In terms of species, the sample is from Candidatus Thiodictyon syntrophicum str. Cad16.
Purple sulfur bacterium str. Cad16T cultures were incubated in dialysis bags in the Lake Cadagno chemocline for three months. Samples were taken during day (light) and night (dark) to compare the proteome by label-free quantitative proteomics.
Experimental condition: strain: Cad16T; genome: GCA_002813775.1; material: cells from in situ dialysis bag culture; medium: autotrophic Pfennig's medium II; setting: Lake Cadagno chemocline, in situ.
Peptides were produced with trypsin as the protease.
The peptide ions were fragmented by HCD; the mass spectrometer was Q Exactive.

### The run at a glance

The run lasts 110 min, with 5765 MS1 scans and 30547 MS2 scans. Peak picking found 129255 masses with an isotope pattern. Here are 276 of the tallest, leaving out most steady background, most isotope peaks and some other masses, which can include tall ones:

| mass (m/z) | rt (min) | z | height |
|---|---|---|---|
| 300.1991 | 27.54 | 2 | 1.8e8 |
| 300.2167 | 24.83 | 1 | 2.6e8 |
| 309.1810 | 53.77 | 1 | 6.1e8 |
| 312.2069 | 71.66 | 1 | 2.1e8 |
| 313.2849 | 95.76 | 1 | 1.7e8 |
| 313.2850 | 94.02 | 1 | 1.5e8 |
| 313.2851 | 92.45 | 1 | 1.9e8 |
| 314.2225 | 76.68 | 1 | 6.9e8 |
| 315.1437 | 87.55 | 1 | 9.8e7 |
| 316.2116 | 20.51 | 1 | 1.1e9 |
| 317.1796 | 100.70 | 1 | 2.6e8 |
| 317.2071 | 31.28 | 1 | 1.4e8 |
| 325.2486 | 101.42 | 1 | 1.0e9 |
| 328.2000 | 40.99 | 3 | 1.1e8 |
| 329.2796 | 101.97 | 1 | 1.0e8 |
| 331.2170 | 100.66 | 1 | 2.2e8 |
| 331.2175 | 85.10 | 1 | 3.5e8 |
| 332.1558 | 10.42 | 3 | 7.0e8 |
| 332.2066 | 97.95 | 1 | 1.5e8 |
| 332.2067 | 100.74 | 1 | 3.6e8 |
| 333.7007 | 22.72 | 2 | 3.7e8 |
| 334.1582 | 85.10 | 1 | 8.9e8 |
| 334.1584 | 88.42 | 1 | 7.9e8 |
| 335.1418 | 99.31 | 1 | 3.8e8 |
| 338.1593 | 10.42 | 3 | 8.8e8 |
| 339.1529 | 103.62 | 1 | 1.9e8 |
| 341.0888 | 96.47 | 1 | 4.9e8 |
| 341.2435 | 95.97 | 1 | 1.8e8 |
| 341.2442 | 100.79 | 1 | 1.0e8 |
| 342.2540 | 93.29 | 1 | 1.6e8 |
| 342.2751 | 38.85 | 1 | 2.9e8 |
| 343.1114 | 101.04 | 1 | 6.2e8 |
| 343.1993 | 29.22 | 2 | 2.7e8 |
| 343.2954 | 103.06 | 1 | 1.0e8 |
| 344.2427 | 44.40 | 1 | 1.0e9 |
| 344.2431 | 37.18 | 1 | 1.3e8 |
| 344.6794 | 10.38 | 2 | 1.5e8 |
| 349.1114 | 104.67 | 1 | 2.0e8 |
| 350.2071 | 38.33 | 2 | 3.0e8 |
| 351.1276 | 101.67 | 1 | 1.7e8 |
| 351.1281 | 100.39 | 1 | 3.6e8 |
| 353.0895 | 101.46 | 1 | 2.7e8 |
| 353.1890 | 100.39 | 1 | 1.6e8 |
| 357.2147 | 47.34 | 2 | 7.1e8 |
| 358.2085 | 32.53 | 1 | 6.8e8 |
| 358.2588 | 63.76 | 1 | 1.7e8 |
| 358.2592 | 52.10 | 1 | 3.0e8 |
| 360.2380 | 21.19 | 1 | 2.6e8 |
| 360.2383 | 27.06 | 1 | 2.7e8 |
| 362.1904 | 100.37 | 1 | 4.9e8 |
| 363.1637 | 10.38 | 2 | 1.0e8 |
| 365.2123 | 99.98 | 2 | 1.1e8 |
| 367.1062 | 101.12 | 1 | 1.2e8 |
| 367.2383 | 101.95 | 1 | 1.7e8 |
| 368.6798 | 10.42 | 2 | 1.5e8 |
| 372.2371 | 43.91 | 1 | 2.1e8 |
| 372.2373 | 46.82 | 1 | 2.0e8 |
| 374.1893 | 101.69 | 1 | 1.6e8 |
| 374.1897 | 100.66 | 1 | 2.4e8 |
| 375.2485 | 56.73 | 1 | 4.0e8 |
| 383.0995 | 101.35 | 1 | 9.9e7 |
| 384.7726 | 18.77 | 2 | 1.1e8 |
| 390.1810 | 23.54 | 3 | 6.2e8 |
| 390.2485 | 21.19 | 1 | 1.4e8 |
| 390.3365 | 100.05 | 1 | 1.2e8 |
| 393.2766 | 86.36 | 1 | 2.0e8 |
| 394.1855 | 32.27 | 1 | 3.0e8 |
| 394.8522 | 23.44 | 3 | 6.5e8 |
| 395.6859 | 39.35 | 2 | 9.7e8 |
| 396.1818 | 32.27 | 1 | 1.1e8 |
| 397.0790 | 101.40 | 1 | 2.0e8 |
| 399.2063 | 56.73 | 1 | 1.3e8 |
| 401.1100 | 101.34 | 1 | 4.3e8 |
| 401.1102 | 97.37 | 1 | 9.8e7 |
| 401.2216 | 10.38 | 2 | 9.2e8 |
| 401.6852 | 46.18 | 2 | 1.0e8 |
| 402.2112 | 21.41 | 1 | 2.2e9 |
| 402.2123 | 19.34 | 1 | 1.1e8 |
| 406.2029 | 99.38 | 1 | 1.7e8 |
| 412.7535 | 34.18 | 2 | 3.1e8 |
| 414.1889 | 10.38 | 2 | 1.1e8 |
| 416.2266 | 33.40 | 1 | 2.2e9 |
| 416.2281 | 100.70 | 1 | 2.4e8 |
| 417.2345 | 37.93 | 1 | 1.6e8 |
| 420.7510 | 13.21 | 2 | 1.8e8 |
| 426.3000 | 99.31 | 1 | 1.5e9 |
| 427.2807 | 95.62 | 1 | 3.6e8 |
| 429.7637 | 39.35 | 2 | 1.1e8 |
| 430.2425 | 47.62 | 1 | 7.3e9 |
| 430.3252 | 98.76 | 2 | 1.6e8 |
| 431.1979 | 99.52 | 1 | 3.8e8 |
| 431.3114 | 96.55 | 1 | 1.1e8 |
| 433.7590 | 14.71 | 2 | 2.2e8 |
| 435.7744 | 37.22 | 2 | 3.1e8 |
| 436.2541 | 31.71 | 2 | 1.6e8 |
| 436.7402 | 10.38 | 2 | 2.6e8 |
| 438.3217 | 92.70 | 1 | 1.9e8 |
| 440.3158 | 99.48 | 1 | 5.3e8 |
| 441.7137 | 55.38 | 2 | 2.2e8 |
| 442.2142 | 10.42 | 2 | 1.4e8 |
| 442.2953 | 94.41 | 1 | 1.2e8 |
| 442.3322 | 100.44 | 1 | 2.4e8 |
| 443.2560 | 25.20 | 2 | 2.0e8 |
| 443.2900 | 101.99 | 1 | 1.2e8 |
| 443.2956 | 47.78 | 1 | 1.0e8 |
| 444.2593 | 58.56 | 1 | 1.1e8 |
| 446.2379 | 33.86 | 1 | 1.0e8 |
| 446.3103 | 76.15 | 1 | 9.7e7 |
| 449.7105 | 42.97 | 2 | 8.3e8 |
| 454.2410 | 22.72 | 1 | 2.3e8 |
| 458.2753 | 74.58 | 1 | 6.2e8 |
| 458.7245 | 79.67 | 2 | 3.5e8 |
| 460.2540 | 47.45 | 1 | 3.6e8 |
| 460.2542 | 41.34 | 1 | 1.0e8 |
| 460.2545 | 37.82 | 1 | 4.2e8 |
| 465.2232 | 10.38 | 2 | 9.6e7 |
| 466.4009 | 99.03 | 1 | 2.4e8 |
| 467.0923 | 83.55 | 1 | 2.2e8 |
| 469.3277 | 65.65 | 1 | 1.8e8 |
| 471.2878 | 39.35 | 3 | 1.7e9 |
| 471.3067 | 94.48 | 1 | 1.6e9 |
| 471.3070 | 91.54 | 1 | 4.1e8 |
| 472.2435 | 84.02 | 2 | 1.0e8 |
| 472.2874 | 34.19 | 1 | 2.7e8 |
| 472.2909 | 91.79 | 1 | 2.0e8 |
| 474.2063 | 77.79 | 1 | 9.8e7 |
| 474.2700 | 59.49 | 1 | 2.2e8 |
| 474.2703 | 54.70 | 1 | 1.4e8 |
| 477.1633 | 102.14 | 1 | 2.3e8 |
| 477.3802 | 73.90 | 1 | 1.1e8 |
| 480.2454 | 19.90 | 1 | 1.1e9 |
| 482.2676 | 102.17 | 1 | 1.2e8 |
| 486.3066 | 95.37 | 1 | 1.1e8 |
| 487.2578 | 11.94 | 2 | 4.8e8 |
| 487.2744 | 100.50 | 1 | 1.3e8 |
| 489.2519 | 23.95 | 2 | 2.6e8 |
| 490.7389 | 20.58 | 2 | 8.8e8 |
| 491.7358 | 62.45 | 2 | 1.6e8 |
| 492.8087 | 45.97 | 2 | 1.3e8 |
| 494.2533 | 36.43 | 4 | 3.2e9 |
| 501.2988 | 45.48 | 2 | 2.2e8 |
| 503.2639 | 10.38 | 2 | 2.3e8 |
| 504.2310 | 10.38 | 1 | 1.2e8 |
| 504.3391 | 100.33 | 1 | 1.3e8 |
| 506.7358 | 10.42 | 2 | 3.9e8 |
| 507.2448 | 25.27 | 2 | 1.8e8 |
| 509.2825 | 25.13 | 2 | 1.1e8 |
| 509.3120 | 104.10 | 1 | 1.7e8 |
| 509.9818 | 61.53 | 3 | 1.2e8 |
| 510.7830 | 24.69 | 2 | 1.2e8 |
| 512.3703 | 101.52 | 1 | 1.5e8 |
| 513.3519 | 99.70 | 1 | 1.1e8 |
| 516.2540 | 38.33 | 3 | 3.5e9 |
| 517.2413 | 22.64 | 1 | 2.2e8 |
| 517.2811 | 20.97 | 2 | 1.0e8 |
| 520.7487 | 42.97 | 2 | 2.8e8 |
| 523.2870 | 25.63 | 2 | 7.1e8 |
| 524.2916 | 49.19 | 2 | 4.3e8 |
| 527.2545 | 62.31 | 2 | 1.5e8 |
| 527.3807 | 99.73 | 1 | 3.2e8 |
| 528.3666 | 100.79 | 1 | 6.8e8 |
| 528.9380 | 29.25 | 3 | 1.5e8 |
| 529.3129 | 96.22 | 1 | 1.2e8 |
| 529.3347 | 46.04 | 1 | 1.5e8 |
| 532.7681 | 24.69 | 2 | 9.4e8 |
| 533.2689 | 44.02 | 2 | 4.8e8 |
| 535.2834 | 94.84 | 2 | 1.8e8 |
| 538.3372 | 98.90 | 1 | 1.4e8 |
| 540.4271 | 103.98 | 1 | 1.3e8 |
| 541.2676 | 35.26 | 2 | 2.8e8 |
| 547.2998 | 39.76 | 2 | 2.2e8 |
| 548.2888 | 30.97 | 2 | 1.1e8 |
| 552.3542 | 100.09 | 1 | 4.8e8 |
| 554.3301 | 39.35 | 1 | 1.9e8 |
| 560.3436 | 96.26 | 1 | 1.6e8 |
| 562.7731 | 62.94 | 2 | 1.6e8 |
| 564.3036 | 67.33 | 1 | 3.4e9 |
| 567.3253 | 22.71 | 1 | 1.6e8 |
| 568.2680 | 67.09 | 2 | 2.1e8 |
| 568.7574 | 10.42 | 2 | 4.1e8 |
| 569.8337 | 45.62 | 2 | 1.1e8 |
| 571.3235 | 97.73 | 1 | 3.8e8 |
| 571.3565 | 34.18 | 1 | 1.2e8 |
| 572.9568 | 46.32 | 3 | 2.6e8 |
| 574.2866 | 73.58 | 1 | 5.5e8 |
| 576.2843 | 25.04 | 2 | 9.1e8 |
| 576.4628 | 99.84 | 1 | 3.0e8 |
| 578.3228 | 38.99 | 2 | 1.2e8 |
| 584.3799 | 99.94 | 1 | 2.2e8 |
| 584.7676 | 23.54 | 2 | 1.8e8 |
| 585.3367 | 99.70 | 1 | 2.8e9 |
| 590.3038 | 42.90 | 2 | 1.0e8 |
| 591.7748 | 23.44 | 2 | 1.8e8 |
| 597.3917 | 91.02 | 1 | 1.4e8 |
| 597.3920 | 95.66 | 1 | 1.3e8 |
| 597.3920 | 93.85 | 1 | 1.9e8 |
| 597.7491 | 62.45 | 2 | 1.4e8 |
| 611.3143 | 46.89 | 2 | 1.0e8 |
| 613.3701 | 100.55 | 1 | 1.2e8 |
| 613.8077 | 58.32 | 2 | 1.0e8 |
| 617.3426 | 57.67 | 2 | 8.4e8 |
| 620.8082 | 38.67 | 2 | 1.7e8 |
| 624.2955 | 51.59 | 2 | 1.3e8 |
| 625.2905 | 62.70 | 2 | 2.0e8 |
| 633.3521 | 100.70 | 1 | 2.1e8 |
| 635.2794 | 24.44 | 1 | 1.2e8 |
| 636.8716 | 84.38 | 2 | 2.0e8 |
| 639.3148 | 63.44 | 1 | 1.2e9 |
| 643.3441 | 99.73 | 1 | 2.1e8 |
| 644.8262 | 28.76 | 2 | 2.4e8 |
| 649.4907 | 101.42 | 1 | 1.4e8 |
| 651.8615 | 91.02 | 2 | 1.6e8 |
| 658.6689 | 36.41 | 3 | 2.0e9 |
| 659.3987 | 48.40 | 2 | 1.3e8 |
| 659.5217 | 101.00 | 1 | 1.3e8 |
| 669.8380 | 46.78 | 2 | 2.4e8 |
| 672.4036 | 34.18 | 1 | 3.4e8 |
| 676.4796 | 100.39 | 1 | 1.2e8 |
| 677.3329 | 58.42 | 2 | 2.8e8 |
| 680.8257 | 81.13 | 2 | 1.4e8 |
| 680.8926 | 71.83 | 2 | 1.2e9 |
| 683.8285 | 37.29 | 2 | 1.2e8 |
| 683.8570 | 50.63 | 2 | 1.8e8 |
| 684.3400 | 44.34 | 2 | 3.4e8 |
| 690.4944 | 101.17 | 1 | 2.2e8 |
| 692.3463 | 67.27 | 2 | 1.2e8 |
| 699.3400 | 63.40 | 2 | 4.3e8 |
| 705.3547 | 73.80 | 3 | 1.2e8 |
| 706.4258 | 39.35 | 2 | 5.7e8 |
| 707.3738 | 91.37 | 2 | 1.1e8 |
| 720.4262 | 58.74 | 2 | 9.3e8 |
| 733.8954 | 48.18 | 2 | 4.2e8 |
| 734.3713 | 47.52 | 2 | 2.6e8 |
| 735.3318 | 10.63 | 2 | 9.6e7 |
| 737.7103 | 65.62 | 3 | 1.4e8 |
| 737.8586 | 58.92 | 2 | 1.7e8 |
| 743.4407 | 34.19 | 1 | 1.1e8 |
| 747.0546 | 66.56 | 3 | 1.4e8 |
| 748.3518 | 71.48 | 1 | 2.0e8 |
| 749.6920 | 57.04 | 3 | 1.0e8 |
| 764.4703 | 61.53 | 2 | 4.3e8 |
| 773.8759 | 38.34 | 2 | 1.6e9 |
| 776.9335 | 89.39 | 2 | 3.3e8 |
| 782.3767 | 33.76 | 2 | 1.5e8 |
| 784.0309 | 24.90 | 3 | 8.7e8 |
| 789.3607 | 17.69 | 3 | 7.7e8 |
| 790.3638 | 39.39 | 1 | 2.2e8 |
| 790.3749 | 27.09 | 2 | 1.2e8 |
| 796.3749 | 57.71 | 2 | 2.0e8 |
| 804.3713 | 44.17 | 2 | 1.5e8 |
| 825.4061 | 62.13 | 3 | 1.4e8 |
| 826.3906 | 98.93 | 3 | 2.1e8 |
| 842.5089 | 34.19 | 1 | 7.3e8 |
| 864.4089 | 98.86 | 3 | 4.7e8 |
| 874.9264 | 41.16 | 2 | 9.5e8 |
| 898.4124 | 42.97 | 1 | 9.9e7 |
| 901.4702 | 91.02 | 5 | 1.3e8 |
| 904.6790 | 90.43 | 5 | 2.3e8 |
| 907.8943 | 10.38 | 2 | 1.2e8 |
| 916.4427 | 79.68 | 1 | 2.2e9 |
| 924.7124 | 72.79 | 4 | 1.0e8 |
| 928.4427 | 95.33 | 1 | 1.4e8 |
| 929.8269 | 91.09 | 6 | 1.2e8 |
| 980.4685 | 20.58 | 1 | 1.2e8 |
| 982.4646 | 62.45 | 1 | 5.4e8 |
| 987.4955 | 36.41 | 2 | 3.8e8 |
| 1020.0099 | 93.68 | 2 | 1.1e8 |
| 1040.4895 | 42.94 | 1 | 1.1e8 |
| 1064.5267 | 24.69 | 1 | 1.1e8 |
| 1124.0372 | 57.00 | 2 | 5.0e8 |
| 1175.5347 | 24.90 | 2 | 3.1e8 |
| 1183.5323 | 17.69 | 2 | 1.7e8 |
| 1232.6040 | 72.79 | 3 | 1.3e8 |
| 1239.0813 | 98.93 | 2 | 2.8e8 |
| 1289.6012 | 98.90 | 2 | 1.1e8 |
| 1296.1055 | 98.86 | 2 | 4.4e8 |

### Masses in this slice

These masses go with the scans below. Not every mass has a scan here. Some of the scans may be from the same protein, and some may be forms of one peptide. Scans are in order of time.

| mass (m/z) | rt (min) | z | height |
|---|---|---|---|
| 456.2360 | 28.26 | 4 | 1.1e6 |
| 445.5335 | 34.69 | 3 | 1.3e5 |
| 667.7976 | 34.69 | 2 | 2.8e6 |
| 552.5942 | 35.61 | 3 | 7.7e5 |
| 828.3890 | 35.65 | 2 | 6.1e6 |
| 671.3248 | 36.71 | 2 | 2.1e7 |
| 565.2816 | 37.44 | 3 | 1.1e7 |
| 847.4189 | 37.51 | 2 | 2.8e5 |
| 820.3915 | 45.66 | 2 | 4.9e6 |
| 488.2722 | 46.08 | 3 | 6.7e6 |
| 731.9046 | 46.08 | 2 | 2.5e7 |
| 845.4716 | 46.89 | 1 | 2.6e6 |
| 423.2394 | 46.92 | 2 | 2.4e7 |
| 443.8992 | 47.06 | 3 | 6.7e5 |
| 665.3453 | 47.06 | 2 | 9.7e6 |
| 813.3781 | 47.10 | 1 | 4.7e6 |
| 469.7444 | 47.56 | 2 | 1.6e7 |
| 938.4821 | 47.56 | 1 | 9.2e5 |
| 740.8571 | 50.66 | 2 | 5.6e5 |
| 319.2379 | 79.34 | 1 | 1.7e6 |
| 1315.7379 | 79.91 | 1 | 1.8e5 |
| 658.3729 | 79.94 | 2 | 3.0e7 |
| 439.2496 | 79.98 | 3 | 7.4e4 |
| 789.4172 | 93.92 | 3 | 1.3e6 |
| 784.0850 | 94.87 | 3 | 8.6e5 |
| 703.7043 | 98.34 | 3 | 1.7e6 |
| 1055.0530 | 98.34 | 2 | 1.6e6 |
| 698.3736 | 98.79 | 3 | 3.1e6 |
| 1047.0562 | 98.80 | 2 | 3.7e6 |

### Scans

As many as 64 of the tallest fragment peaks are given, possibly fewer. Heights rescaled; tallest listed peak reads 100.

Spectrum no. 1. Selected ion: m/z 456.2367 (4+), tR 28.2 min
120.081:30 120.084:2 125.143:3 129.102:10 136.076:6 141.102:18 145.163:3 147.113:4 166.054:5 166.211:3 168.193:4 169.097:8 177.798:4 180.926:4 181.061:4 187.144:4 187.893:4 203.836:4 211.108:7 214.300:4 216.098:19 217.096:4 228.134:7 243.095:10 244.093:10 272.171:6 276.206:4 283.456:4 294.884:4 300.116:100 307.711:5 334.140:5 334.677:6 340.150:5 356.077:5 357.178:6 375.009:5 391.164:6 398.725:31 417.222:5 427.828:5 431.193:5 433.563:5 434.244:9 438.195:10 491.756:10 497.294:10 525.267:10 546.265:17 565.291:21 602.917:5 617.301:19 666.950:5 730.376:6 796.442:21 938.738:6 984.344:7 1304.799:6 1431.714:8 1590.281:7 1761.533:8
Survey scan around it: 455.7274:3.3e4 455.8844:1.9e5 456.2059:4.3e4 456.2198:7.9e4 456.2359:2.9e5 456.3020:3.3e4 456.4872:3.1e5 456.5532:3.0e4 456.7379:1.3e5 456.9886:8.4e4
Marked peaks: 147.11 = y(1) | 497.29 = y(4) | 796.44 = y(7) | 398.73 = y(7)^2 | 434.24 = y(8)^2 | 491.76 = y(9)^2 | 565.29 = y(10)^2 | 228.13 = b(2) | 357.18 = b(3) | 525.27 = b(5) | 129.10 = y(1)-H2O | 211.11 = b(2)-NH3 | 340.15 = b(3)-NH3 | 334.14 = int(AFD) | 431.19 = int(PAFD) | 120.08 = imm F
Potential peptides:
1. LNEPAPAFDAPTTHGRK (prob. 99%)
From: Peroxiredoxin (THSYN_19150, A0A2K8UB96, Candidatus Thiodictyon)

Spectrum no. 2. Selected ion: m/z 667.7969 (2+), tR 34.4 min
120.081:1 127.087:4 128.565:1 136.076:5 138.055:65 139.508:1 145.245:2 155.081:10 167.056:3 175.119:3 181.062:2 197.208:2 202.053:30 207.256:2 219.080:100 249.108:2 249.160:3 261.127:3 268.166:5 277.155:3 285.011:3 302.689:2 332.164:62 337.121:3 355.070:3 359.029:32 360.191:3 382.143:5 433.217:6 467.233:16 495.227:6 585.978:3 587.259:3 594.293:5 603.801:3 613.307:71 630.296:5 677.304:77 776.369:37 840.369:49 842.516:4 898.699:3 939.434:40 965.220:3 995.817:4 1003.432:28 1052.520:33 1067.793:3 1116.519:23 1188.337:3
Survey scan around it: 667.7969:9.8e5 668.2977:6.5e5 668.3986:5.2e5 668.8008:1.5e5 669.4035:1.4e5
Marked peaks: 175.12 = y(1) | 433.22 = y(4) | 677.30 = y(6) | 840.37 = y(7) | 1003.43 = y(8) | 1116.52 = y(9) | 219.08 = b(2) | 332.16 = b(3) | 495.23 = b(4) | 613.31 = y(6)-CH4SO | 776.37 = y(7)-CH4SO | 939.43 = y(8)-CH4SO | 1052.52 = y(9)-CH4SO | 155.08 = b(2)-CH4SO | 268.17 = b(3)-CH4SO | 594.29 = b(5)-CH4SO | 467.23 = a(4) | 249.16 = int(LY-CO) | 261.13 = int(M(+15.99)L) | 277.16 = int(LY) | 136.08 = imm Y
Potential peptides:
1. AM(+15.99)LYYPM(+15.99)SNGR (prob. 99%)
From: Peroxiredoxin (THSYN_19150, A0A2K8UB96, Candidatus Thiodictyon)

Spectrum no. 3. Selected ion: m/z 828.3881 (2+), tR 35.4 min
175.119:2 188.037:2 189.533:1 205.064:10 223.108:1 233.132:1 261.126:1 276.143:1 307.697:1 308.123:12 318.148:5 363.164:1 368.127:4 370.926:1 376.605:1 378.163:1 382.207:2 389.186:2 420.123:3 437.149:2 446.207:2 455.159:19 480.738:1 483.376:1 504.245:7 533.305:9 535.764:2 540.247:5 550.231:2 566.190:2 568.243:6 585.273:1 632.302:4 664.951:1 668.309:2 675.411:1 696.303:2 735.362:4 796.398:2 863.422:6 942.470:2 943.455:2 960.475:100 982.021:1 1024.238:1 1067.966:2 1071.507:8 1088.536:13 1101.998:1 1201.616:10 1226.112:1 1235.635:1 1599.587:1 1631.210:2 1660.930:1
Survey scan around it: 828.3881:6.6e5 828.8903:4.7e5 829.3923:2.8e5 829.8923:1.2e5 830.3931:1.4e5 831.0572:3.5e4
Marked peaks: 175.12 = y(1) | 533.31 = y(5) | 735.36 = y(7) | 863.42 = y(9) | 960.48 = y(10) | 480.74 = y(10)^2 | 1088.54 = y(11) | 1201.62 = y(12) | 308.12 = b(3) | 455.16 = b(4) | 568.24 = b(5) | 696.30 = b(6) | 942.47 = y(10)-H2O | 943.46 = y(10)-NH3 | 1071.51 = y(11)-NH3 | 535.76 = y(11)-H2O^2 | 437.15 = b(4)-H2O | 504.25 = b(5)-CH4SO | 550.23 = b(5)-H2O | 632.30 = b(6)-CH4SO | 223.11 = a(2) | 540.25 = a(5) | 668.31 = a(6) | 205.06 = int(GM(+15.99)) | 233.13 = int(M(+15.99)I-CO) | 261.13 = int(M(+15.99)I) | 318.15 = int(GM(+15.99)I) | 368.13 = int(YGM(+15.99)) | 389.19 = int(M(+15.99)IQ) | 446.21 = int(GM(+15.99)IQ)
Potential peptides:
1. SYGM(+15.99)IQPGASDTSAVR (prob. 99%)
From: Peroxiredoxin (THSYN_19150, A0A2K8UB96, Candidatus Thiodictyon)

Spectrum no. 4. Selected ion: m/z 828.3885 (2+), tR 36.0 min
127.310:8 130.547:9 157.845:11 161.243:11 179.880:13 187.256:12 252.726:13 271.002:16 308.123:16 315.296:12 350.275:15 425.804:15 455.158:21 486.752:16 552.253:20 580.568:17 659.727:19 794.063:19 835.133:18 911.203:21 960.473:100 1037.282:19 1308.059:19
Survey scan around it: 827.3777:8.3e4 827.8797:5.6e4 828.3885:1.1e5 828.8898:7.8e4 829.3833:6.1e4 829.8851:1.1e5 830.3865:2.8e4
The same precursor as scan 3. Shared peaks include that scan's b(3), b(4) and y(10).
Marked peaks: 960.47 = y(10) | 308.12 = b(3) | 455.16 = b(4)
Potential peptides:
1. SYGM(+15.99)IQPGASDTSAVR (prob. 60%)
2. anything else (prob. 40%)
From: Peroxiredoxin (THSYN_19150, A0A2K8UB96, Candidatus Thiodictyon), if the peptide is right

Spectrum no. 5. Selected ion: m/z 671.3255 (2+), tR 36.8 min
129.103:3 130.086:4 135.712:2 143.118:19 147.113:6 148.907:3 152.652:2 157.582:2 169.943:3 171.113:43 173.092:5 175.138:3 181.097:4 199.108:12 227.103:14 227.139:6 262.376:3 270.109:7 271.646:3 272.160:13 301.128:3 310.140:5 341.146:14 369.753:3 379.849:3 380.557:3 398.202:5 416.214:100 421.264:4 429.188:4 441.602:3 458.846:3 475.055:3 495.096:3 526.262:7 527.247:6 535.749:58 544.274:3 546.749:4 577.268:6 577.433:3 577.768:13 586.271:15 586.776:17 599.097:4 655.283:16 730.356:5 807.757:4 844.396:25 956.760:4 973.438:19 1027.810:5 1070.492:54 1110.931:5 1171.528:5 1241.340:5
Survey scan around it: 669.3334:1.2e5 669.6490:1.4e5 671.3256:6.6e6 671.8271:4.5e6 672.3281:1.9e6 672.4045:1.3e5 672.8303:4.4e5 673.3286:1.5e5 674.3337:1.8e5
Marked peaks: 147.11 = y(1) | 416.21 = y(4) | 544.27 = y(5) | 730.36 = y(6) | 844.40 = y(7) | 973.44 = y(8) | 1070.49 = y(9) | 535.75 = y(9)^2 | 1171.53 = y(10) | 586.27 = y(10)^2 | 171.11 = b(2) | 272.16 = b(3) | 129.10 = y(1)-H2O | 130.09 = y(1)-NH3 | 398.20 = y(4)-H2O | 526.26 = y(5)-H2O | 527.25 = y(5)-NH3 | 577.27 = y(10)-H2O^2 | 143.12 = a(2) | 173.09 = int(AT) | 181.10 = int(TP-H2O) | 199.11 = int(TP) | 227.10 = int(PE) | 270.11 = int(PGD) | 301.13 = int(NW) | 341.15 = int(PEN) | 429.19 = int(NWQ) | 655.28 = int(PENWQ) | 586.78 = y(10)^2 iso1
Potential peptides:
1. VATPENWQPGDK (prob. 99%)
From: Peroxiredoxin (THSYN_19150, A0A2K8UB96, Candidatus Thiodictyon)

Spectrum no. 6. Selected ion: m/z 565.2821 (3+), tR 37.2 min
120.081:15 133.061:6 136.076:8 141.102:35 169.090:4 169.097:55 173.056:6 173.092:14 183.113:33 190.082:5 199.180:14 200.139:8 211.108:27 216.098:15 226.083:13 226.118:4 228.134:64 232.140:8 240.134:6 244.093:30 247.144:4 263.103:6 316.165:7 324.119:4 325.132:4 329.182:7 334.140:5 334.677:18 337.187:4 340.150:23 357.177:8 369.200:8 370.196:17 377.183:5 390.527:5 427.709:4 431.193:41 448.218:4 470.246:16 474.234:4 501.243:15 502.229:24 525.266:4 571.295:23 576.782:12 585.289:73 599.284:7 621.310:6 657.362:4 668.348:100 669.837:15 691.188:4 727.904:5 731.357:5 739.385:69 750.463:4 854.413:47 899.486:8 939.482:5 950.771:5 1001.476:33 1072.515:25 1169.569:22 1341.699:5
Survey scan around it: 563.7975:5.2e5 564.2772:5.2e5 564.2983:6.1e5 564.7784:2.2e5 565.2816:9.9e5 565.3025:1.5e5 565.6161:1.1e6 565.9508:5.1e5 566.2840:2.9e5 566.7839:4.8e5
Relative to scan 1, the neutral mass is about 128.09 Da lighter. Recurring here: scan 1's b(2), b(3) and b(5). Shifted by that mass, divided by the ion's charge: scan 1's y(4) to 369.20 (y(3) here), y(7) to 668.35 (y(6) here), y(7)^2 to 334.68 (y(6)^2 here), y(8)^2 to 370.20 (y(7)^2 here), y(9)^2 to 427.71 (y(8)^2 here).
Marked peaks: 232.14 = y(2) | 369.20 = y(3) | 470.25 = y(4) | 571.30 = y(5) | 668.35 = y(6) | 334.68 = y(6)^2 | 739.39 = y(7) | 370.20 = y(7)^2 | 854.41 = y(8) | 427.71 = y(8)^2 | 1001.48 = y(9) | 501.24 = y(9)^2 | 1072.52 = y(10) | 1169.57 = y(11) | 585.29 = y(11)^2 | 228.13 = b(2) | 357.18 = b(3) | 525.27 = b(5) | 211.11 = b(2)-NH3 | 340.15 = b(3)-NH3 | 200.14 = a(2) | 329.18 = a(3) | 141.10 = int(PA-CO) | 169.10 = int(PA) | 216.10 = int(NE-CO) | 226.08 = int(NE-H2O) | 240.13 = int(APA) | 244.09 = int(NE) | 263.10 = int(FD) | 316.17 = int(PAF) | 334.14 = int(AFD) | 337.19 = int(PAPA) | 431.19 = int(PAFD) | 502.23 = int(PAFDA) | 599.28 = int(PAPAFD) | 120.08 = imm F
Potential peptides:
1. LNEPAPAFDAPTTHGR (prob. 99%)
From: Peroxiredoxin (THSYN_19150, A0A2K8UB96, Candidatus Thiodictyon)

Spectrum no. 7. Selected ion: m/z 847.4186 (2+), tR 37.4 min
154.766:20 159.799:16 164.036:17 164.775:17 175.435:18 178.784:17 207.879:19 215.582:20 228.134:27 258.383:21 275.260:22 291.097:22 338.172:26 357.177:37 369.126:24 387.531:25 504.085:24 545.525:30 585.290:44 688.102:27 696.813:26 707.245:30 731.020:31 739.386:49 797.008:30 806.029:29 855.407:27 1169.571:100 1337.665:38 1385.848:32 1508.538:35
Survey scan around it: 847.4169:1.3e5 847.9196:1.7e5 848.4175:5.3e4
Same neutral mass as scan 6, at another charge and at about the same time. The peaks in common include that scan's b(2), b(3), y(7), y(11) and y(11)^2.
Marked peaks: 739.39 = y(7) | 1169.57 = y(11) | 585.29 = y(11)^2 | 1337.67 = y(13) | 228.13 = b(2) | 357.18 = b(3)
Potential peptides:
1. LNEPAPAFDAPTTHGR (prob. 90%)
From: Peroxiredoxin (THSYN_19150, A0A2K8UB96, Candidatus Thiodictyon)

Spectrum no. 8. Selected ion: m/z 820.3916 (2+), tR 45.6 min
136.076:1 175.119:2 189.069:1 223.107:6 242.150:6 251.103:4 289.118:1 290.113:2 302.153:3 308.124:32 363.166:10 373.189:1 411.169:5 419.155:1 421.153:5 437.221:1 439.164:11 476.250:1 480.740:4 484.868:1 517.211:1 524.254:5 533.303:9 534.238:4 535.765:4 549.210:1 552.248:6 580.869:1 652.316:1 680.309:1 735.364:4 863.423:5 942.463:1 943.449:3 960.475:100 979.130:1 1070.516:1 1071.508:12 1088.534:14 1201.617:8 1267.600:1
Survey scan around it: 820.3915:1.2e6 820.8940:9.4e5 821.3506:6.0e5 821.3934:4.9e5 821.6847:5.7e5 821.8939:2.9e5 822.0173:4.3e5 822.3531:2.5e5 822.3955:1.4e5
Relative to scan 3, the neutral mass is about 15.99 Da lighter. Recurring here: that scan's y(1), y(5), y(7), y(9), y(10), y(10)^2, y(11) and y(12). Shifted by that mass: scan 3's b(4) to 439.16, b(5) to 552.25, b(6) to 680.31.
Marked peaks: 175.12 = y(1) | 533.30 = y(5) | 735.36 = y(7) | 863.42 = y(9) | 960.48 = y(10) | 480.74 = y(10)^2 | 1088.53 = y(11) | 1201.62 = y(12) | 251.10 = b(2) | 308.12 = b(3) | 439.16 = b(4) | 552.25 = b(5) | 680.31 = b(6) | 942.46 = y(10)-H2O | 943.45 = y(10)-NH3 | 1070.52 = y(11)-H2O | 1071.51 = y(11)-NH3 | 535.77 = y(11)-H2O^2 | 290.11 = b(3)-H2O | 421.15 = b(4)-H2O | 534.24 = b(5)-H2O | 223.11 = a(2) | 411.17 = a(4) | 524.25 = a(5) | 652.32 = a(6) | 189.07 = int(GM) | 242.15 = int(IQ) | 302.15 = int(GMI) | 373.19 = int(MIQ) | 136.08 = imm Y
Potential peptides:
1. SYGMIQPGASDTSAVR (prob. 99%)
From: Peroxiredoxin (THSYN_19150, A0A2K8UB96, Candidatus Thiodictyon)

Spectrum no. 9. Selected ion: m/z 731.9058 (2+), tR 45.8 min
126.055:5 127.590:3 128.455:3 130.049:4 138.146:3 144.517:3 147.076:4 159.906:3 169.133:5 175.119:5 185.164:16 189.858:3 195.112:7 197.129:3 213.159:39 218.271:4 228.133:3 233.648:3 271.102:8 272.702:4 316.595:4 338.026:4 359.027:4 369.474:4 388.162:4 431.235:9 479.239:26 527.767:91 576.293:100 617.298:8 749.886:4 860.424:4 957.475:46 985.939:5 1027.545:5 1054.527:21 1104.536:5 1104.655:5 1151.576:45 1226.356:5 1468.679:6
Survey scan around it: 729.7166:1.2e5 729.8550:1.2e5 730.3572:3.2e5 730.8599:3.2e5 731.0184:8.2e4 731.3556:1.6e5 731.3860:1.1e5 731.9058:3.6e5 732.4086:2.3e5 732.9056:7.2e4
Marked peaks: 175.12 = y(1) | 431.24 = y(4) | 617.30 = y(6) | 860.42 = y(9) | 957.48 = y(10) | 479.24 = y(10)^2 | 1054.53 = y(11) | 527.77 = y(11)^2 | 1151.58 = y(12) | 576.29 = y(12)^2 | 213.16 = b(2) | 185.16 = a(2) | 169.13 = int(VP-CO) | 195.11 = int(PP) | 197.13 = int(VP)
Potential peptides:
1. VIVPPPGSVADANAR (prob. 99%)
From: Peroxiredoxin (THSYN_19150, A0A2K8UB96, Candidatus Thiodictyon)

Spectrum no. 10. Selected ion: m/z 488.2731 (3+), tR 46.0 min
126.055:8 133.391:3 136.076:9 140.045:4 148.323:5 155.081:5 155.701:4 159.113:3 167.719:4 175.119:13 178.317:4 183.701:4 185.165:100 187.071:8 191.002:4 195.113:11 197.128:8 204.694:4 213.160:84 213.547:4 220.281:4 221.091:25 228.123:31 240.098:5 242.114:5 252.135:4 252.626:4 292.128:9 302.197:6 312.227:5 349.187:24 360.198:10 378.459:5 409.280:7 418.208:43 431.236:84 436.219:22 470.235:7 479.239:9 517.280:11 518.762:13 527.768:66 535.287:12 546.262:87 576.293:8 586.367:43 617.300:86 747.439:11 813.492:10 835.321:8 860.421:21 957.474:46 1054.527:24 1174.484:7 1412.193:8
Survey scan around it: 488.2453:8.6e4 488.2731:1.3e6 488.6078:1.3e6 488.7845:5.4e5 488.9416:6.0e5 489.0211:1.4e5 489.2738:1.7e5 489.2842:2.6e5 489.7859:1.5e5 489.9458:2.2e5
Same neutral mass as scan 9, at another charge and at about the same time. Recurring here: scan 9's y(4), y(6), y(9), y(10), y(10)^2, y(11), y(11)^2 and y(12)^2.
Marked peaks: 175.12 = y(1) | 360.20 = y(3) | 431.24 = y(4) | 546.26 = y(5) | 617.30 = y(6) | 860.42 = y(9) | 957.47 = y(10) | 479.24 = y(10)^2 | 1054.53 = y(11) | 527.77 = y(11)^2 | 576.29 = y(12)^2 | 213.16 = b(2) | 312.23 = b(3) | 409.28 = b(4) | 747.44 = b(8) | 470.24 = y(10)-H2O^2 | 518.76 = y(11)-H2O^2 | 185.17 = a(2) | 155.08 = int(PG) | 187.07 = int(AD) | 195.11 = int(PP) | 197.13 = int(VP) | 242.11 = int(PGS) | 252.14 = int(PPG) | 349.19 = int(PPPG) | 436.22 = int(PPPGS) | 535.29 = int(PPPGSV)
Potential peptides:
1. VIVPPPGSVADANAR (prob. 99%)
From: Peroxiredoxin (THSYN_19150, A0A2K8UB96, Candidatus Thiodictyon)

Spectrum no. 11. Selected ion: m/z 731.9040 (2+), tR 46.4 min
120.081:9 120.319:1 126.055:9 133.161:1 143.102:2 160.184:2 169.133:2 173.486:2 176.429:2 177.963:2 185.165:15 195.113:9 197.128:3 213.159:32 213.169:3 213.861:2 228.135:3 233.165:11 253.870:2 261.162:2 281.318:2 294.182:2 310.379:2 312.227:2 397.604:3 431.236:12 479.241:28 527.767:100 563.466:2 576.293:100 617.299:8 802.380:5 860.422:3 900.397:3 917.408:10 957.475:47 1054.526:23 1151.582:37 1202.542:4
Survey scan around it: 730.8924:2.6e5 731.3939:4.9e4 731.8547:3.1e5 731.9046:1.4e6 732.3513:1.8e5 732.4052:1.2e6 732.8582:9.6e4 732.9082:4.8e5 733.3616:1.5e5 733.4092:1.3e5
Same precursor as scan 9. The peaks in common include scan 9's y(6), y(9), y(10), y(10)^2, y(11), y(11)^2, y(12) and y(12)^2.
Marked peaks: 431.24 = y(4) | 617.30 = y(6) | 860.42 = y(9) | 957.48 = y(10) | 479.24 = y(10)^2 | 1054.53 = y(11) | 527.77 = y(11)^2 | 1151.58 = y(12) | 576.29 = y(12)^2 | 213.16 = b(2) | 312.23 = b(3) | 185.17 = a(2) | 169.13 = int(VP-CO) | 195.11 = int(PP) | 197.13 = int(VP) | 294.18 = int(VPP)
Potential peptides:
1. VIVPPPGSVADANAR (prob. 99%)
From: Peroxiredoxin (THSYN_19150, A0A2K8UB96, Candidatus Thiodictyon)

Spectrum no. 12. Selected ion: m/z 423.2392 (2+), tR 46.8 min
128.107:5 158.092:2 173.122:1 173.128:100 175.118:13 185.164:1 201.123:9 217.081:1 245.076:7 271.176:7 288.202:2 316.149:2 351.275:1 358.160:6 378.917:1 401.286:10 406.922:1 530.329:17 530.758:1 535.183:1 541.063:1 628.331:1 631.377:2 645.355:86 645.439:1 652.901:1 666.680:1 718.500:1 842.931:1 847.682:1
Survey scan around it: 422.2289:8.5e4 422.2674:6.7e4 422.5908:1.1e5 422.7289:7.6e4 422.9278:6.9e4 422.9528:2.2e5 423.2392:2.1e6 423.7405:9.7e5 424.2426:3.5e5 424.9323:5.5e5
Marked peaks: 175.12 = y(1) | 288.20 = y(2) | 401.29 = y(3) | 530.33 = y(4) | 645.36 = y(5) | 201.12 = b(2) | 316.15 = b(3) | 158.09 = y(1)-NH3 | 271.18 = y(2)-NH3 | 628.33 = y(5)-NH3 | 173.13 = a(2) | 217.08 = int(DE-CO) | 245.08 = int(DE) | 358.16 = int(IDE)
Potential peptides:
1. SIDEILR (prob. 98%)
From: Peroxiredoxin (THSYN_19150, A0A2K8UB96, Candidatus Thiodictyon)

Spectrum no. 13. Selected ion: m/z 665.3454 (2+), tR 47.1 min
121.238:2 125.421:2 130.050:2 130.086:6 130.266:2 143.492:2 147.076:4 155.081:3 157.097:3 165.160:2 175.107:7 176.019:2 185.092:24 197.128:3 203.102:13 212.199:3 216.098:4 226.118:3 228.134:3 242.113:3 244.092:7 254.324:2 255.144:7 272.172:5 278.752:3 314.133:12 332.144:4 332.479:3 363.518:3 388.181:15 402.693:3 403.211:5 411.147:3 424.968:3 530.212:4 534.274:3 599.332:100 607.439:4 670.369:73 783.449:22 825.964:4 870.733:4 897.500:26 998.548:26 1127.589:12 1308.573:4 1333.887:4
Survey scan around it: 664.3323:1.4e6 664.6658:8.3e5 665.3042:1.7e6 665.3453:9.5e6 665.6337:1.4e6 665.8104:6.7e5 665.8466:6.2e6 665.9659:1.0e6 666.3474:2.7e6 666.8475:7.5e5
Marked peaks: 272.17 = y(2) | 403.21 = y(3) | 599.33 = y(5) | 670.37 = y(6) | 783.45 = y(7) | 897.50 = y(8) | 998.55 = y(9) | 1127.59 = y(10) | 203.10 = b(2) | 332.14 = b(3) | 255.14 = y(2)-NH3 | 185.09 = b(2)-H2O | 314.13 = b(3)-H2O | 530.21 = b(5)-NH3 | 175.11 = a(2) | 197.13 = int(PV) | 216.10 = int(TN) | 228.13 = int(NL)
Potential peptides:
1. TTETNLAPVMPR (prob. 99%)
From: Peroxiredoxin (THSYN_19150, A0A2K8UB96, Candidatus Thiodictyon)

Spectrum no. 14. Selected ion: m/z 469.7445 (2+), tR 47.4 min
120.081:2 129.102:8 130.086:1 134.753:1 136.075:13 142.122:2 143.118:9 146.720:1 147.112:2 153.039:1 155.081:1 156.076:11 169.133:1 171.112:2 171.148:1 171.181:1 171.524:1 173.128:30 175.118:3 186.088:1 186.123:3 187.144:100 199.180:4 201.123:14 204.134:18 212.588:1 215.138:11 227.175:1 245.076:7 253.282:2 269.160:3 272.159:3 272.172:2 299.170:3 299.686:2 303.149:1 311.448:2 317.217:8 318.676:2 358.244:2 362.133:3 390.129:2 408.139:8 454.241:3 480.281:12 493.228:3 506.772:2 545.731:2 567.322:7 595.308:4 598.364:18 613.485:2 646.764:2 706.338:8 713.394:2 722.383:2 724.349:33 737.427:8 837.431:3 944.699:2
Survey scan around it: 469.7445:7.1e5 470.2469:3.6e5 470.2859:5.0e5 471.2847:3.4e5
Marked peaks: 147.11 = y(1) | 204.13 = y(2) | 317.22 = y(3) | 480.28 = y(4) | 595.31 = y(5) | 724.35 = y(6) | 837.43 = y(7) | 215.14 = b(2) | 129.10 = y(1)-H2O | 130.09 = y(1)-NH3 | 186.12 = y(2)-H2O | 706.34 = y(6)-H2O | 187.14 = a(2) | 143.12 = int(LG-CO) | 171.11 = int(LG) | 245.08 = int(ED) | 390.13 = int(EDY-H2O) | 408.14 = int(EDY) | 136.08 = imm Y
Potential peptides:
1. TLEDYLGK (prob. 99%)
From: Peroxiredoxin (THSYN_19150, A0A2K8UB96, Candidatus Thiodictyon)

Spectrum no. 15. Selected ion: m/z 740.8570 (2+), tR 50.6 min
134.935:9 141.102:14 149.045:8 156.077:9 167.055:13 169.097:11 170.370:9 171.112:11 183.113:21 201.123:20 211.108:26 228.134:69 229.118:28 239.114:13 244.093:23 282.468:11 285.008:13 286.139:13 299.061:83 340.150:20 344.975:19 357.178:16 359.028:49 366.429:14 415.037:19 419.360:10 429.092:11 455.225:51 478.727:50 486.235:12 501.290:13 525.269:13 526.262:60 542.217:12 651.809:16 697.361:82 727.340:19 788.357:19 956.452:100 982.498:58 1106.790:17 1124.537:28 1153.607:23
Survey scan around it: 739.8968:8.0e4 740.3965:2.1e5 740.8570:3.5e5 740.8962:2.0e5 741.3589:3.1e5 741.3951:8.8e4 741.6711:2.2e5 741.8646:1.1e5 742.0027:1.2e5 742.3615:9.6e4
Compared with scan 7, this peptide measures about 213.12 Da lighter. Shared peaks include scan 7's b(2) and b(3). Moved by the same mass, divided by the ion's charge: scan 7's y(7) to 526.26 (y(5) here), y(11) to 956.45 (y(9) here), y(11)^2 to 478.73 (y(9)^2 here), y(13) to 1124.54 (y(11) here).
Marked peaks: 156.08 = y(1) | 455.23 = y(4) | 526.26 = y(5) | 788.36 = y(7) | 956.45 = y(9) | 478.73 = y(9)^2 | 1124.54 = y(11) | 228.13 = b(2) | 357.18 = b(3) | 525.27 = b(5) | 239.11 = y(2)-H2O | 211.11 = b(2)-NH3 | 340.15 = b(3)-NH3 | 141.10 = int(PA-CO) | 169.10 = int(PA) | 244.09 = int(NE)
Potential peptides:
1. LNEPAPAFDAPTTH (prob. 99%)
From: Peroxiredoxin (THSYN_19150, A0A2K8UB96, Candidatus Thiodictyon)

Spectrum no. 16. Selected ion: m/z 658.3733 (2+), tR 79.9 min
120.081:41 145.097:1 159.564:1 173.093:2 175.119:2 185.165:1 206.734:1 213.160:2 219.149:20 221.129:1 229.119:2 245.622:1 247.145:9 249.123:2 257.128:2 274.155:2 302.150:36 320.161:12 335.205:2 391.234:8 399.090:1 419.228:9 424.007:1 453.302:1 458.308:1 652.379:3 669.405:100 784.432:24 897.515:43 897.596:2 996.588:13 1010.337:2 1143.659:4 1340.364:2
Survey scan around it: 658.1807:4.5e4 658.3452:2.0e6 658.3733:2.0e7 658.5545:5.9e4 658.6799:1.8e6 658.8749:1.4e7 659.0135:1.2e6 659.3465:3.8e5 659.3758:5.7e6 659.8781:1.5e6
Marked peaks: 175.12 = y(1) | 458.31 = y(4) | 669.41 = y(6) | 335.21 = y(6)^2 | 784.43 = y(7) | 897.52 = y(8) | 996.59 = y(9) | 1143.66 = y(10) | 173.09 = b(2) | 320.16 = b(3) | 419.23 = b(4) | 652.38 = y(6)-NH3 | 302.15 = b(3)-H2O | 145.10 = a(2) | 391.23 = a(4) | 185.17 = int(VI-CO) | 213.16 = int(VI) | 219.15 = int(FV-CO) | 221.13 = int(TF-CO) | 229.12 = int(ID) | 247.15 = int(FV) | 249.12 = int(TF) | 120.08 = imm F
Potential peptides:
1. ATFVIDPNGILR (prob. 99%)
From: Peroxiredoxin (THSYN_19150, A0A2K8UB96, Candidatus Thiodictyon)

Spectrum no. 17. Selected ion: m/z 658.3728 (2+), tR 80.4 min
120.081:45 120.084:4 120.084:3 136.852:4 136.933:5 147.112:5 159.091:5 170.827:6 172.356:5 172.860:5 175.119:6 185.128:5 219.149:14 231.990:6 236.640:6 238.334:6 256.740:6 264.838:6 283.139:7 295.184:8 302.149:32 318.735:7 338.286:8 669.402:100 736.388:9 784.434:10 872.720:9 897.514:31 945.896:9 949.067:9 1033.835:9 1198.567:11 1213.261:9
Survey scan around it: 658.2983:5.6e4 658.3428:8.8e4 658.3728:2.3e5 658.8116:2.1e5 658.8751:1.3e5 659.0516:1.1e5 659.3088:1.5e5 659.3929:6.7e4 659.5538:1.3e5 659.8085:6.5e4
Same precursor as scan 16. The peaks in common include that scan's y(1), y(6), y(7) and y(8).
Marked peaks: 175.12 = y(1) | 669.40 = y(6) | 784.43 = y(7) | 897.51 = y(8) | 302.15 = b(3)-H2O | 120.08 = imm F
Potential peptides:
1. ATFVIDPNGILR (prob. 90%)
From: Peroxiredoxin (THSYN_19150, A0A2K8UB96, Candidatus Thiodictyon)

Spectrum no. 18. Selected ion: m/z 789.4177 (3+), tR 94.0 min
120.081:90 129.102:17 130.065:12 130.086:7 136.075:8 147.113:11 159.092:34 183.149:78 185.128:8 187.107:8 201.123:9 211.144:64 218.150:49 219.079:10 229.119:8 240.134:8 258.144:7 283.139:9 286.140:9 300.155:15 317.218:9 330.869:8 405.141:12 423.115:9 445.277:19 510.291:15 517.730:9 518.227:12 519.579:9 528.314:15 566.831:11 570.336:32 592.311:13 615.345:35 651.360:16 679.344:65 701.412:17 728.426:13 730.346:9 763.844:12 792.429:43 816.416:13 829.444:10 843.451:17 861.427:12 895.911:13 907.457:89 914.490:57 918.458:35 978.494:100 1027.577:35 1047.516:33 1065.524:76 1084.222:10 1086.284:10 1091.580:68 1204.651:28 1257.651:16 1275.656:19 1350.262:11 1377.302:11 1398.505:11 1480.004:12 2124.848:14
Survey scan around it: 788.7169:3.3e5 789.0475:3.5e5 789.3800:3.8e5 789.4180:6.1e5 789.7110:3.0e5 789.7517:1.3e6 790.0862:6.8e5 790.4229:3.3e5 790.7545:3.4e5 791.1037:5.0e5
Marked peaks: 147.11 = y(1) | 218.15 = y(2) | 317.22 = y(3) | 445.28 = y(4) | 592.31 = y(5) | 679.34 = y(6) | 792.43 = y(7) | 907.46 = y(8) | 978.49 = y(9) | 1091.58 = y(10) | 1204.65 = y(11) | 651.36 = y(12)^2 | 258.14 = b(2) | 861.43 = b(7) | 918.46 = b(8) | 1065.52 = b(9) | 1275.66 = b(11) | 129.10 = y(1)-H2O | 130.09 = y(1)-NH3 | 201.12 = y(2)-NH3 | 528.31 = y(5)-CH4SO | 615.35 = y(6)-CH4SO | 728.43 = y(7)-CH4SO | 843.45 = y(8)-CH4SO | 914.49 = y(9)-CH4SO | 1027.58 = y(10)-CH4SO | 240.13 = b(2)-H2O | 730.35 = b(6)-H2O | 1047.52 = b(9)-H2O | 1257.65 = b(11)-H2O | 183.15 = int(PI-CO) | 185.13 = int(IA) | 211.14 = int(PI) | 229.12 = int(VE) | 300.16 = int(EIG) | 510.29 = int(PIIAD) | 120.08 = imm F
Potential peptides:
1. EKFDVEIGFPIIADLSM(+15.99)QVAK (prob. 99%)
From: Peroxiredoxin (THSYN_19150, A0A2K8UB96, Candidatus Thiodictyon)

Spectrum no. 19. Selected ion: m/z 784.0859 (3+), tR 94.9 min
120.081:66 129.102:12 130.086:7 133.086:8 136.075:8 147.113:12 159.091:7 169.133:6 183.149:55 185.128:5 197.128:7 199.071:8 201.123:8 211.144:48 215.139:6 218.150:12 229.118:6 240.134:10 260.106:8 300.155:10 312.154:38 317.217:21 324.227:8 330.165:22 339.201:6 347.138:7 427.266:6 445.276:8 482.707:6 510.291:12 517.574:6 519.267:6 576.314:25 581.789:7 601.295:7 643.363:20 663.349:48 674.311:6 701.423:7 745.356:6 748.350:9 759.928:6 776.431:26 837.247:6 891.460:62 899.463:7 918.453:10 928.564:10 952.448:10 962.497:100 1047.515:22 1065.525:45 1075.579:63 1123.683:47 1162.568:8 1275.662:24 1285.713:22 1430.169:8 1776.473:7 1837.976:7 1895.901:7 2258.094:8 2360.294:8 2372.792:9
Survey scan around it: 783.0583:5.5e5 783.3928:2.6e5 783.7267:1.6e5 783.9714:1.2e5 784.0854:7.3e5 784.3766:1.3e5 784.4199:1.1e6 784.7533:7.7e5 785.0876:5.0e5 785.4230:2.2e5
Against scan 18, this peptide measures about 16.00 Da lighter. Recurring here: that scan's b(8), b(9), b(11), y(1), y(2), y(3) and y(4). Moved by the same mass: that scan's y(5) to 576.31, y(6) to 663.35, y(7) to 776.43, y(8) to 891.46, y(9) to 962.50.
Marked peaks: 147.11 = y(1) | 218.15 = y(2) | 317.22 = y(3) | 445.28 = y(4) | 576.31 = y(5) | 663.35 = y(6) | 776.43 = y(7) | 891.46 = y(8) | 962.50 = y(9) | 1075.58 = y(10) | 1285.71 = y(12) | 643.36 = y(12)^2 | 748.35 = b(6) | 918.45 = b(8) | 1065.53 = b(9) | 1162.57 = b(10) | 581.79 = b(10)^2 | 1275.66 = b(11) | 129.10 = y(1)-H2O | 130.09 = y(1)-NH3 | 201.12 = y(2)-NH3 | 427.27 = y(4)-H2O | 240.13 = b(2)-H2O | 601.30 = b(5)-H2O | 1047.52 = b(9)-H2O | 183.15 = int(PI-CO) | 185.13 = int(IA) | 211.14 = int(PI) | 229.12 = int(VE) | 260.11 = int(MQ) | 300.16 = int(EIG) | 324.23 = int(PII) | 347.14 = int(SMQ) | 510.29 = int(PIIAD) | 120.08 = imm F
Potential peptides:
1. EKFDVEIGFPIIADLSMQVAK (prob. 99%)
From: Peroxiredoxin (THSYN_19150, A0A2K8UB96, Candidatus Thiodictyon)

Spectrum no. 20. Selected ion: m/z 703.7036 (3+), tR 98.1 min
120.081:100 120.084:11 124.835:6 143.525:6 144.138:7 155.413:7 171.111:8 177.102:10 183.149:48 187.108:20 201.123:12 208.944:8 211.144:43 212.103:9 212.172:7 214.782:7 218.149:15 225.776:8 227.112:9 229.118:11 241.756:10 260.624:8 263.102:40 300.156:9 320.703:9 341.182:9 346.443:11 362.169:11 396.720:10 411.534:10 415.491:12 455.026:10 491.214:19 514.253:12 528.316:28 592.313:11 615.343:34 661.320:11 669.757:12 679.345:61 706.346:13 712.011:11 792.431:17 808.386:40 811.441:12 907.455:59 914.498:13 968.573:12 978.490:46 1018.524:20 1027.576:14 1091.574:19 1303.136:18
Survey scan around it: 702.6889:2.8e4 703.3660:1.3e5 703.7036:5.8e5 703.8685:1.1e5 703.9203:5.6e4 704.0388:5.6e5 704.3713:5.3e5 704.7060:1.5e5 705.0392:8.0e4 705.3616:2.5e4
Against scan 18, the neutral mass is about 257.14 Da lighter. The peaks in common include scan 18's y(2), y(5), y(6), y(7), y(8), y(9) and y(10). Shifted by that mass: that scan's b(8) to 661.32 (b(6) here), b(9) to 808.39 (b(7) here), b(11) to 1018.52 (b(9) here).
Marked peaks: 218.15 = y(2) | 592.31 = y(5) | 679.35 = y(6) | 792.43 = y(7) | 396.72 = y(7)^2 | 907.46 = y(8) | 978.49 = y(9) | 1091.57 = y(10) | 263.10 = b(2) | 362.17 = b(3) | 491.21 = b(4) | 661.32 = b(6) | 808.39 = b(7) | 1018.52 = b(9) | 201.12 = y(2)-NH3 | 528.32 = y(5)-CH4SO | 615.34 = y(6)-CH4SO | 914.50 = y(9)-CH4SO | 1027.58 = y(10)-CH4SO | 171.11 = int(IG) | 183.15 = int(PI-CO) | 211.14 = int(PI) | 229.12 = int(VE) | 300.16 = int(EIG) | 120.08 = imm F
Potential peptides:
1. FDVEIGFPIIADLSM(+15.99)QVAK (prob. 99%)
From: Peroxiredoxin (THSYN_19150, A0A2K8UB96, Candidatus Thiodictyon)

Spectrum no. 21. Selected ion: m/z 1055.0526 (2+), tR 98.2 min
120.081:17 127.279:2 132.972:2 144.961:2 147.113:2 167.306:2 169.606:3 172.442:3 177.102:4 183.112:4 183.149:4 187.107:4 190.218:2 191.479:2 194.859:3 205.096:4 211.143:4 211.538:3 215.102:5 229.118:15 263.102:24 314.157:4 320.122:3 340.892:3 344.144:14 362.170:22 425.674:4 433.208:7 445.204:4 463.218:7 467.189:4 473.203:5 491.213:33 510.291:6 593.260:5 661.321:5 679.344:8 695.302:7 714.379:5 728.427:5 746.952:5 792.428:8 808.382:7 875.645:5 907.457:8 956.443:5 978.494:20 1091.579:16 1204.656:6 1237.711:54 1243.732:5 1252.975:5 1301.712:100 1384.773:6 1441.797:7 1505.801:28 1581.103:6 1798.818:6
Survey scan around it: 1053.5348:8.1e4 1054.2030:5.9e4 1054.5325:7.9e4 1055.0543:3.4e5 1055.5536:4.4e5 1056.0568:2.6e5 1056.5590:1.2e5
Same neutral mass as scan 20, at another charge and at about the same time. Recurring here: that scan's b(4), b(6), b(7), y(6), y(7), y(8), y(9) and y(10).
Marked peaks: 147.11 = y(1) | 679.34 = y(6) | 792.43 = y(7) | 907.46 = y(8) | 978.49 = y(9) | 1091.58 = y(10) | 1204.66 = y(11) | 1301.71 = y(12) | 1505.80 = y(14) | 263.10 = b(2) | 362.17 = b(3) | 491.21 = b(4) | 661.32 = b(6) | 808.38 = b(7) | 728.43 = y(7)-CH4SO | 1237.71 = y(12)-CH4SO | 1384.77 = y(13)-CH4SO | 1441.80 = y(14)-CH4SO | 473.20 = b(4)-H2O | 463.22 = a(4) | 177.10 = int(GF-CO) | 183.15 = int(PI-CO) | 187.11 = int(DV-CO) | 205.10 = int(GF) | 211.14 = int(PI) | 215.10 = int(DV) | 229.12 = int(VE) | 344.14 = int(DVE) | 510.29 = int(PIIAD) | 120.08 = imm F
Potential peptides:
1. FDVEIGFPIIADLSM(+15.99)QVAK (prob. 99%)
From: Peroxiredoxin (THSYN_19150, A0A2K8UB96, Candidatus Thiodictyon)

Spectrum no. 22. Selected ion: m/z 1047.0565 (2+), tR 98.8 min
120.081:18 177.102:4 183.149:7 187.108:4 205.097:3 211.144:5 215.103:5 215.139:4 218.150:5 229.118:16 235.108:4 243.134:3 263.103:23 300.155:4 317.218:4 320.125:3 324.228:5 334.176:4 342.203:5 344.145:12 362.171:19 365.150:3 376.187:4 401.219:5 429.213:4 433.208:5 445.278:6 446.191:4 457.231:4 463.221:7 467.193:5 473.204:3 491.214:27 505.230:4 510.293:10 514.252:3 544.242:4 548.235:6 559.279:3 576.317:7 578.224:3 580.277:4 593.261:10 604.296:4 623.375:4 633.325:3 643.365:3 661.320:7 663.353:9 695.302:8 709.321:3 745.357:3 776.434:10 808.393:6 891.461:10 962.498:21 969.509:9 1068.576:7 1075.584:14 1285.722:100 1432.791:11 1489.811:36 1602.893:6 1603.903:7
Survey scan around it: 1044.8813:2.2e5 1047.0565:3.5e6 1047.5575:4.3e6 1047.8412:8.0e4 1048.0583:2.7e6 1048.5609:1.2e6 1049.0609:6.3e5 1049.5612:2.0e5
Against scan 20, the neutral mass is about 15.99 Da lighter. Recurring here: scan 20's b(2), b(3), b(4), b(6), b(7) and y(2). Moved by the same mass: scan 20's y(5) to 576.32, y(6) to 663.35, y(7) to 776.43, y(8) to 891.46, y(9) to 962.50.
Marked peaks: 218.15 = y(2) | 317.22 = y(3) | 445.28 = y(4) | 576.32 = y(5) | 663.35 = y(6) | 776.43 = y(7) | 891.46 = y(8) | 962.50 = y(9) | 1075.58 = y(10) | 1285.72 = y(12) | 643.37 = y(12)^2 | 1432.79 = y(13) | 1489.81 = y(14) | 1602.89 = y(15) | 263.10 = b(2) | 362.17 = b(3) | 491.21 = b(4) | 604.30 = b(5) | 661.32 = b(6) | 808.39 = b(7) | 473.20 = b(4)-H2O | 235.11 = a(2) | 334.18 = a(3) | 463.22 = a(4) | 633.33 = a(6) | 177.10 = int(GF-CO) | 183.15 = int(PI-CO) | 187.11 = int(DV-CO) | 205.10 = int(GF) | 211.14 = int(PI) | 215.10 = int(DV) | 215.14 = int(EI-CO) | 229.12 = int(VE) | 243.13 = int(EI) | 300.16 = int(EIG) | 324.23 = int(PII) | 342.20 = int(VEI) | 344.15 = int(DVE) | 457.23 = int(DVEI) | 510.29 = int(PIIAD) | 623.38 = int(PIIADL) | 120.08 = imm F | 1603.90 = y(15) iso1
Potential peptides:
1. FDVEIGFPIIADLSMQVAK (prob. 99%)
From: Peroxiredoxin (THSYN_19150, A0A2K8UB96, Candidatus Thiodictyon)

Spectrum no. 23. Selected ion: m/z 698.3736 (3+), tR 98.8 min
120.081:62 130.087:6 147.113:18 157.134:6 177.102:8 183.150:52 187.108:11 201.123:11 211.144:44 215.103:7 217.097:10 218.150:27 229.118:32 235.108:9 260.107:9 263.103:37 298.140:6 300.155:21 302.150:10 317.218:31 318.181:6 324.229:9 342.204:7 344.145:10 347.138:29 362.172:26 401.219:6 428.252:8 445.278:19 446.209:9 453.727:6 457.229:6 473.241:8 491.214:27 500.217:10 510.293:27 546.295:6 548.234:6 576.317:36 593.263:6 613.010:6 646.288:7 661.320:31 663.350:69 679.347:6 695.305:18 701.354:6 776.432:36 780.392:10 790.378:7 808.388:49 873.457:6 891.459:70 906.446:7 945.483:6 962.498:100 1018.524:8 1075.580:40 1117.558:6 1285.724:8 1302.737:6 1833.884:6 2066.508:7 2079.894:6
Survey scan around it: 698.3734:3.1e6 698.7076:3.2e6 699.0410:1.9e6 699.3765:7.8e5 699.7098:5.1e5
Same neutral mass as scan 22, at another charge and at about the same time. Recurring here: scan 22's y(4), y(5), y(6), y(7), y(8), y(9), y(10) and y(12).
Marked peaks: 147.11 = y(1) | 218.15 = y(2) | 317.22 = y(3) | 445.28 = y(4) | 576.32 = y(5) | 663.35 = y(6) | 776.43 = y(7) | 891.46 = y(8) | 962.50 = y(9) | 1075.58 = y(10) | 1285.72 = y(12) | 263.10 = b(2) | 362.17 = b(3) | 491.21 = b(4) | 661.32 = b(6) | 808.39 = b(7) | 1018.52 = b(9) | 130.09 = y(1)-NH3 | 201.12 = y(2)-NH3 | 428.25 = y(4)-NH3 | 873.46 = y(8)-H2O | 473.24 = y(9)-NH3^2 | 790.38 = b(7)-H2O | 235.11 = a(2) | 780.39 = a(7) | 183.15 = int(PI-CO) | 187.11 = int(DV-CO) | 211.14 = int(PI) | 215.10 = int(DV) | 229.12 = int(VE) | 260.11 = int(MQ) | 300.16 = int(EIG) | 302.15 = int(GFP) | 318.18 = int(IGF) | 324.23 = int(PII) | 342.20 = int(VEI) | 344.15 = int(DVE) | 347.14 = int(SMQ) | 446.21 = int(SMQV) | 457.23 = int(DVEI) | 510.29 = int(PIIAD) | 120.08 = imm F
Potential peptides:
1. FDVEIGFPIIADLSMQVAK (prob. 99%)
From: Peroxiredoxin (THSYN_19150, A0A2K8UB96, Candidatus Thiodictyon)

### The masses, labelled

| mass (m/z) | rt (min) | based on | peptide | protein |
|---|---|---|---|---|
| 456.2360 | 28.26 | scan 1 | LNEPAPAFDAPTTHGRK | Peroxiredoxin (A0A2K8UB96) |
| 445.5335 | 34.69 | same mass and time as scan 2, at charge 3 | AM(+15.99)LYYPM(+15.99)SNGR | Peroxiredoxin (A0A2K8UB96) |
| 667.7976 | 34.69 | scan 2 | AM(+15.99)LYYPM(+15.99)SNGR | Peroxiredoxin (A0A2K8UB96) |
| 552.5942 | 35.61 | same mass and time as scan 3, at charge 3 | SYGM(+15.99)IQPGASDTSAVR | Peroxiredoxin (A0A2K8UB96) |
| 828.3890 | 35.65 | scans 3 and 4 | SYGM(+15.99)IQPGASDTSAVR | Peroxiredoxin (A0A2K8UB96) |
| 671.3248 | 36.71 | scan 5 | VATPENWQPGDK | Peroxiredoxin (A0A2K8UB96) |
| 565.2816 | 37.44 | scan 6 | LNEPAPAFDAPTTHGR | Peroxiredoxin (A0A2K8UB96) |
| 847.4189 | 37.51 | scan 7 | LNEPAPAFDAPTTHGR | Peroxiredoxin (A0A2K8UB96) |
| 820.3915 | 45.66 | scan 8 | SYGMIQPGASDTSAVR | Peroxiredoxin (A0A2K8UB96) |
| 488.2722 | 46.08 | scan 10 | VIVPPPGSVADANAR | Peroxiredoxin (A0A2K8UB96) |
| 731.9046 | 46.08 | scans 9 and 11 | VIVPPPGSVADANAR | Peroxiredoxin (A0A2K8UB96) |
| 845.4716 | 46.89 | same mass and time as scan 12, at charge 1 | SIDEILR | Peroxiredoxin (A0A2K8UB96) |
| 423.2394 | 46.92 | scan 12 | SIDEILR | Peroxiredoxin (A0A2K8UB96) |
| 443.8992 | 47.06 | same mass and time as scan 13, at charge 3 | TTETNLAPVMPR | Peroxiredoxin (A0A2K8UB96) |
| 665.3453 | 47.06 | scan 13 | TTETNLAPVMPR | Peroxiredoxin (A0A2K8UB96) |
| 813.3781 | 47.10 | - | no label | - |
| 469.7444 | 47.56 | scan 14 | TLEDYLGK | Peroxiredoxin (A0A2K8UB96) |
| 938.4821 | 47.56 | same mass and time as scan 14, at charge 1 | TLEDYLGK | Peroxiredoxin (A0A2K8UB96) |
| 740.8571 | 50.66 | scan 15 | LNEPAPAFDAPTTH | Peroxiredoxin (A0A2K8UB96) |
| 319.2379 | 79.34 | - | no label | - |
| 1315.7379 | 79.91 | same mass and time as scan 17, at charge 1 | ATFVIDPNGILR | Peroxiredoxin (A0A2K8UB96) |
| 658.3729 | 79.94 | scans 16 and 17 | ATFVIDPNGILR | Peroxiredoxin (A0A2K8UB96) |
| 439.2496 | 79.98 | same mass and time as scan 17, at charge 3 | ATFVIDPNGILR | Peroxiredoxin (A0A2K8UB96) |
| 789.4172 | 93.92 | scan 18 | EKFDVEIGFPIIADLSM(+15.99)QVAK | Peroxiredoxin (A0A2K8UB96) |
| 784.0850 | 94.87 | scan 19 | EKFDVEIGFPIIADLSMQVAK | Peroxiredoxin (A0A2K8UB96) |
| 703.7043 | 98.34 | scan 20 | FDVEIGFPIIADLSM(+15.99)QVAK | Peroxiredoxin (A0A2K8UB96) |
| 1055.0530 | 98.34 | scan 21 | FDVEIGFPIIADLSM(+15.99)QVAK | Peroxiredoxin (A0A2K8UB96) |
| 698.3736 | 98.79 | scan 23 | FDVEIGFPIIADLSMQVAK | Peroxiredoxin (A0A2K8UB96) |
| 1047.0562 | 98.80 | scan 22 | FDVEIGFPIIADLSMQVAK | Peroxiredoxin (A0A2K8UB96) |

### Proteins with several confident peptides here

- Scans 1, 2, 3, 5, 6, 7, 8, 9, 10, 11, 12, 13, 14, 15, 16, 17, 18, 19, 20, 21, 22 and 23: 13 peptides of Peroxiredoxin (THSYN_19150, A0A2K8UB96, Candidatus Thiodictyon). These scans cover residues 2-38, 94-160 and 173-199 of its 217 residues. Scan 4 may belong here too.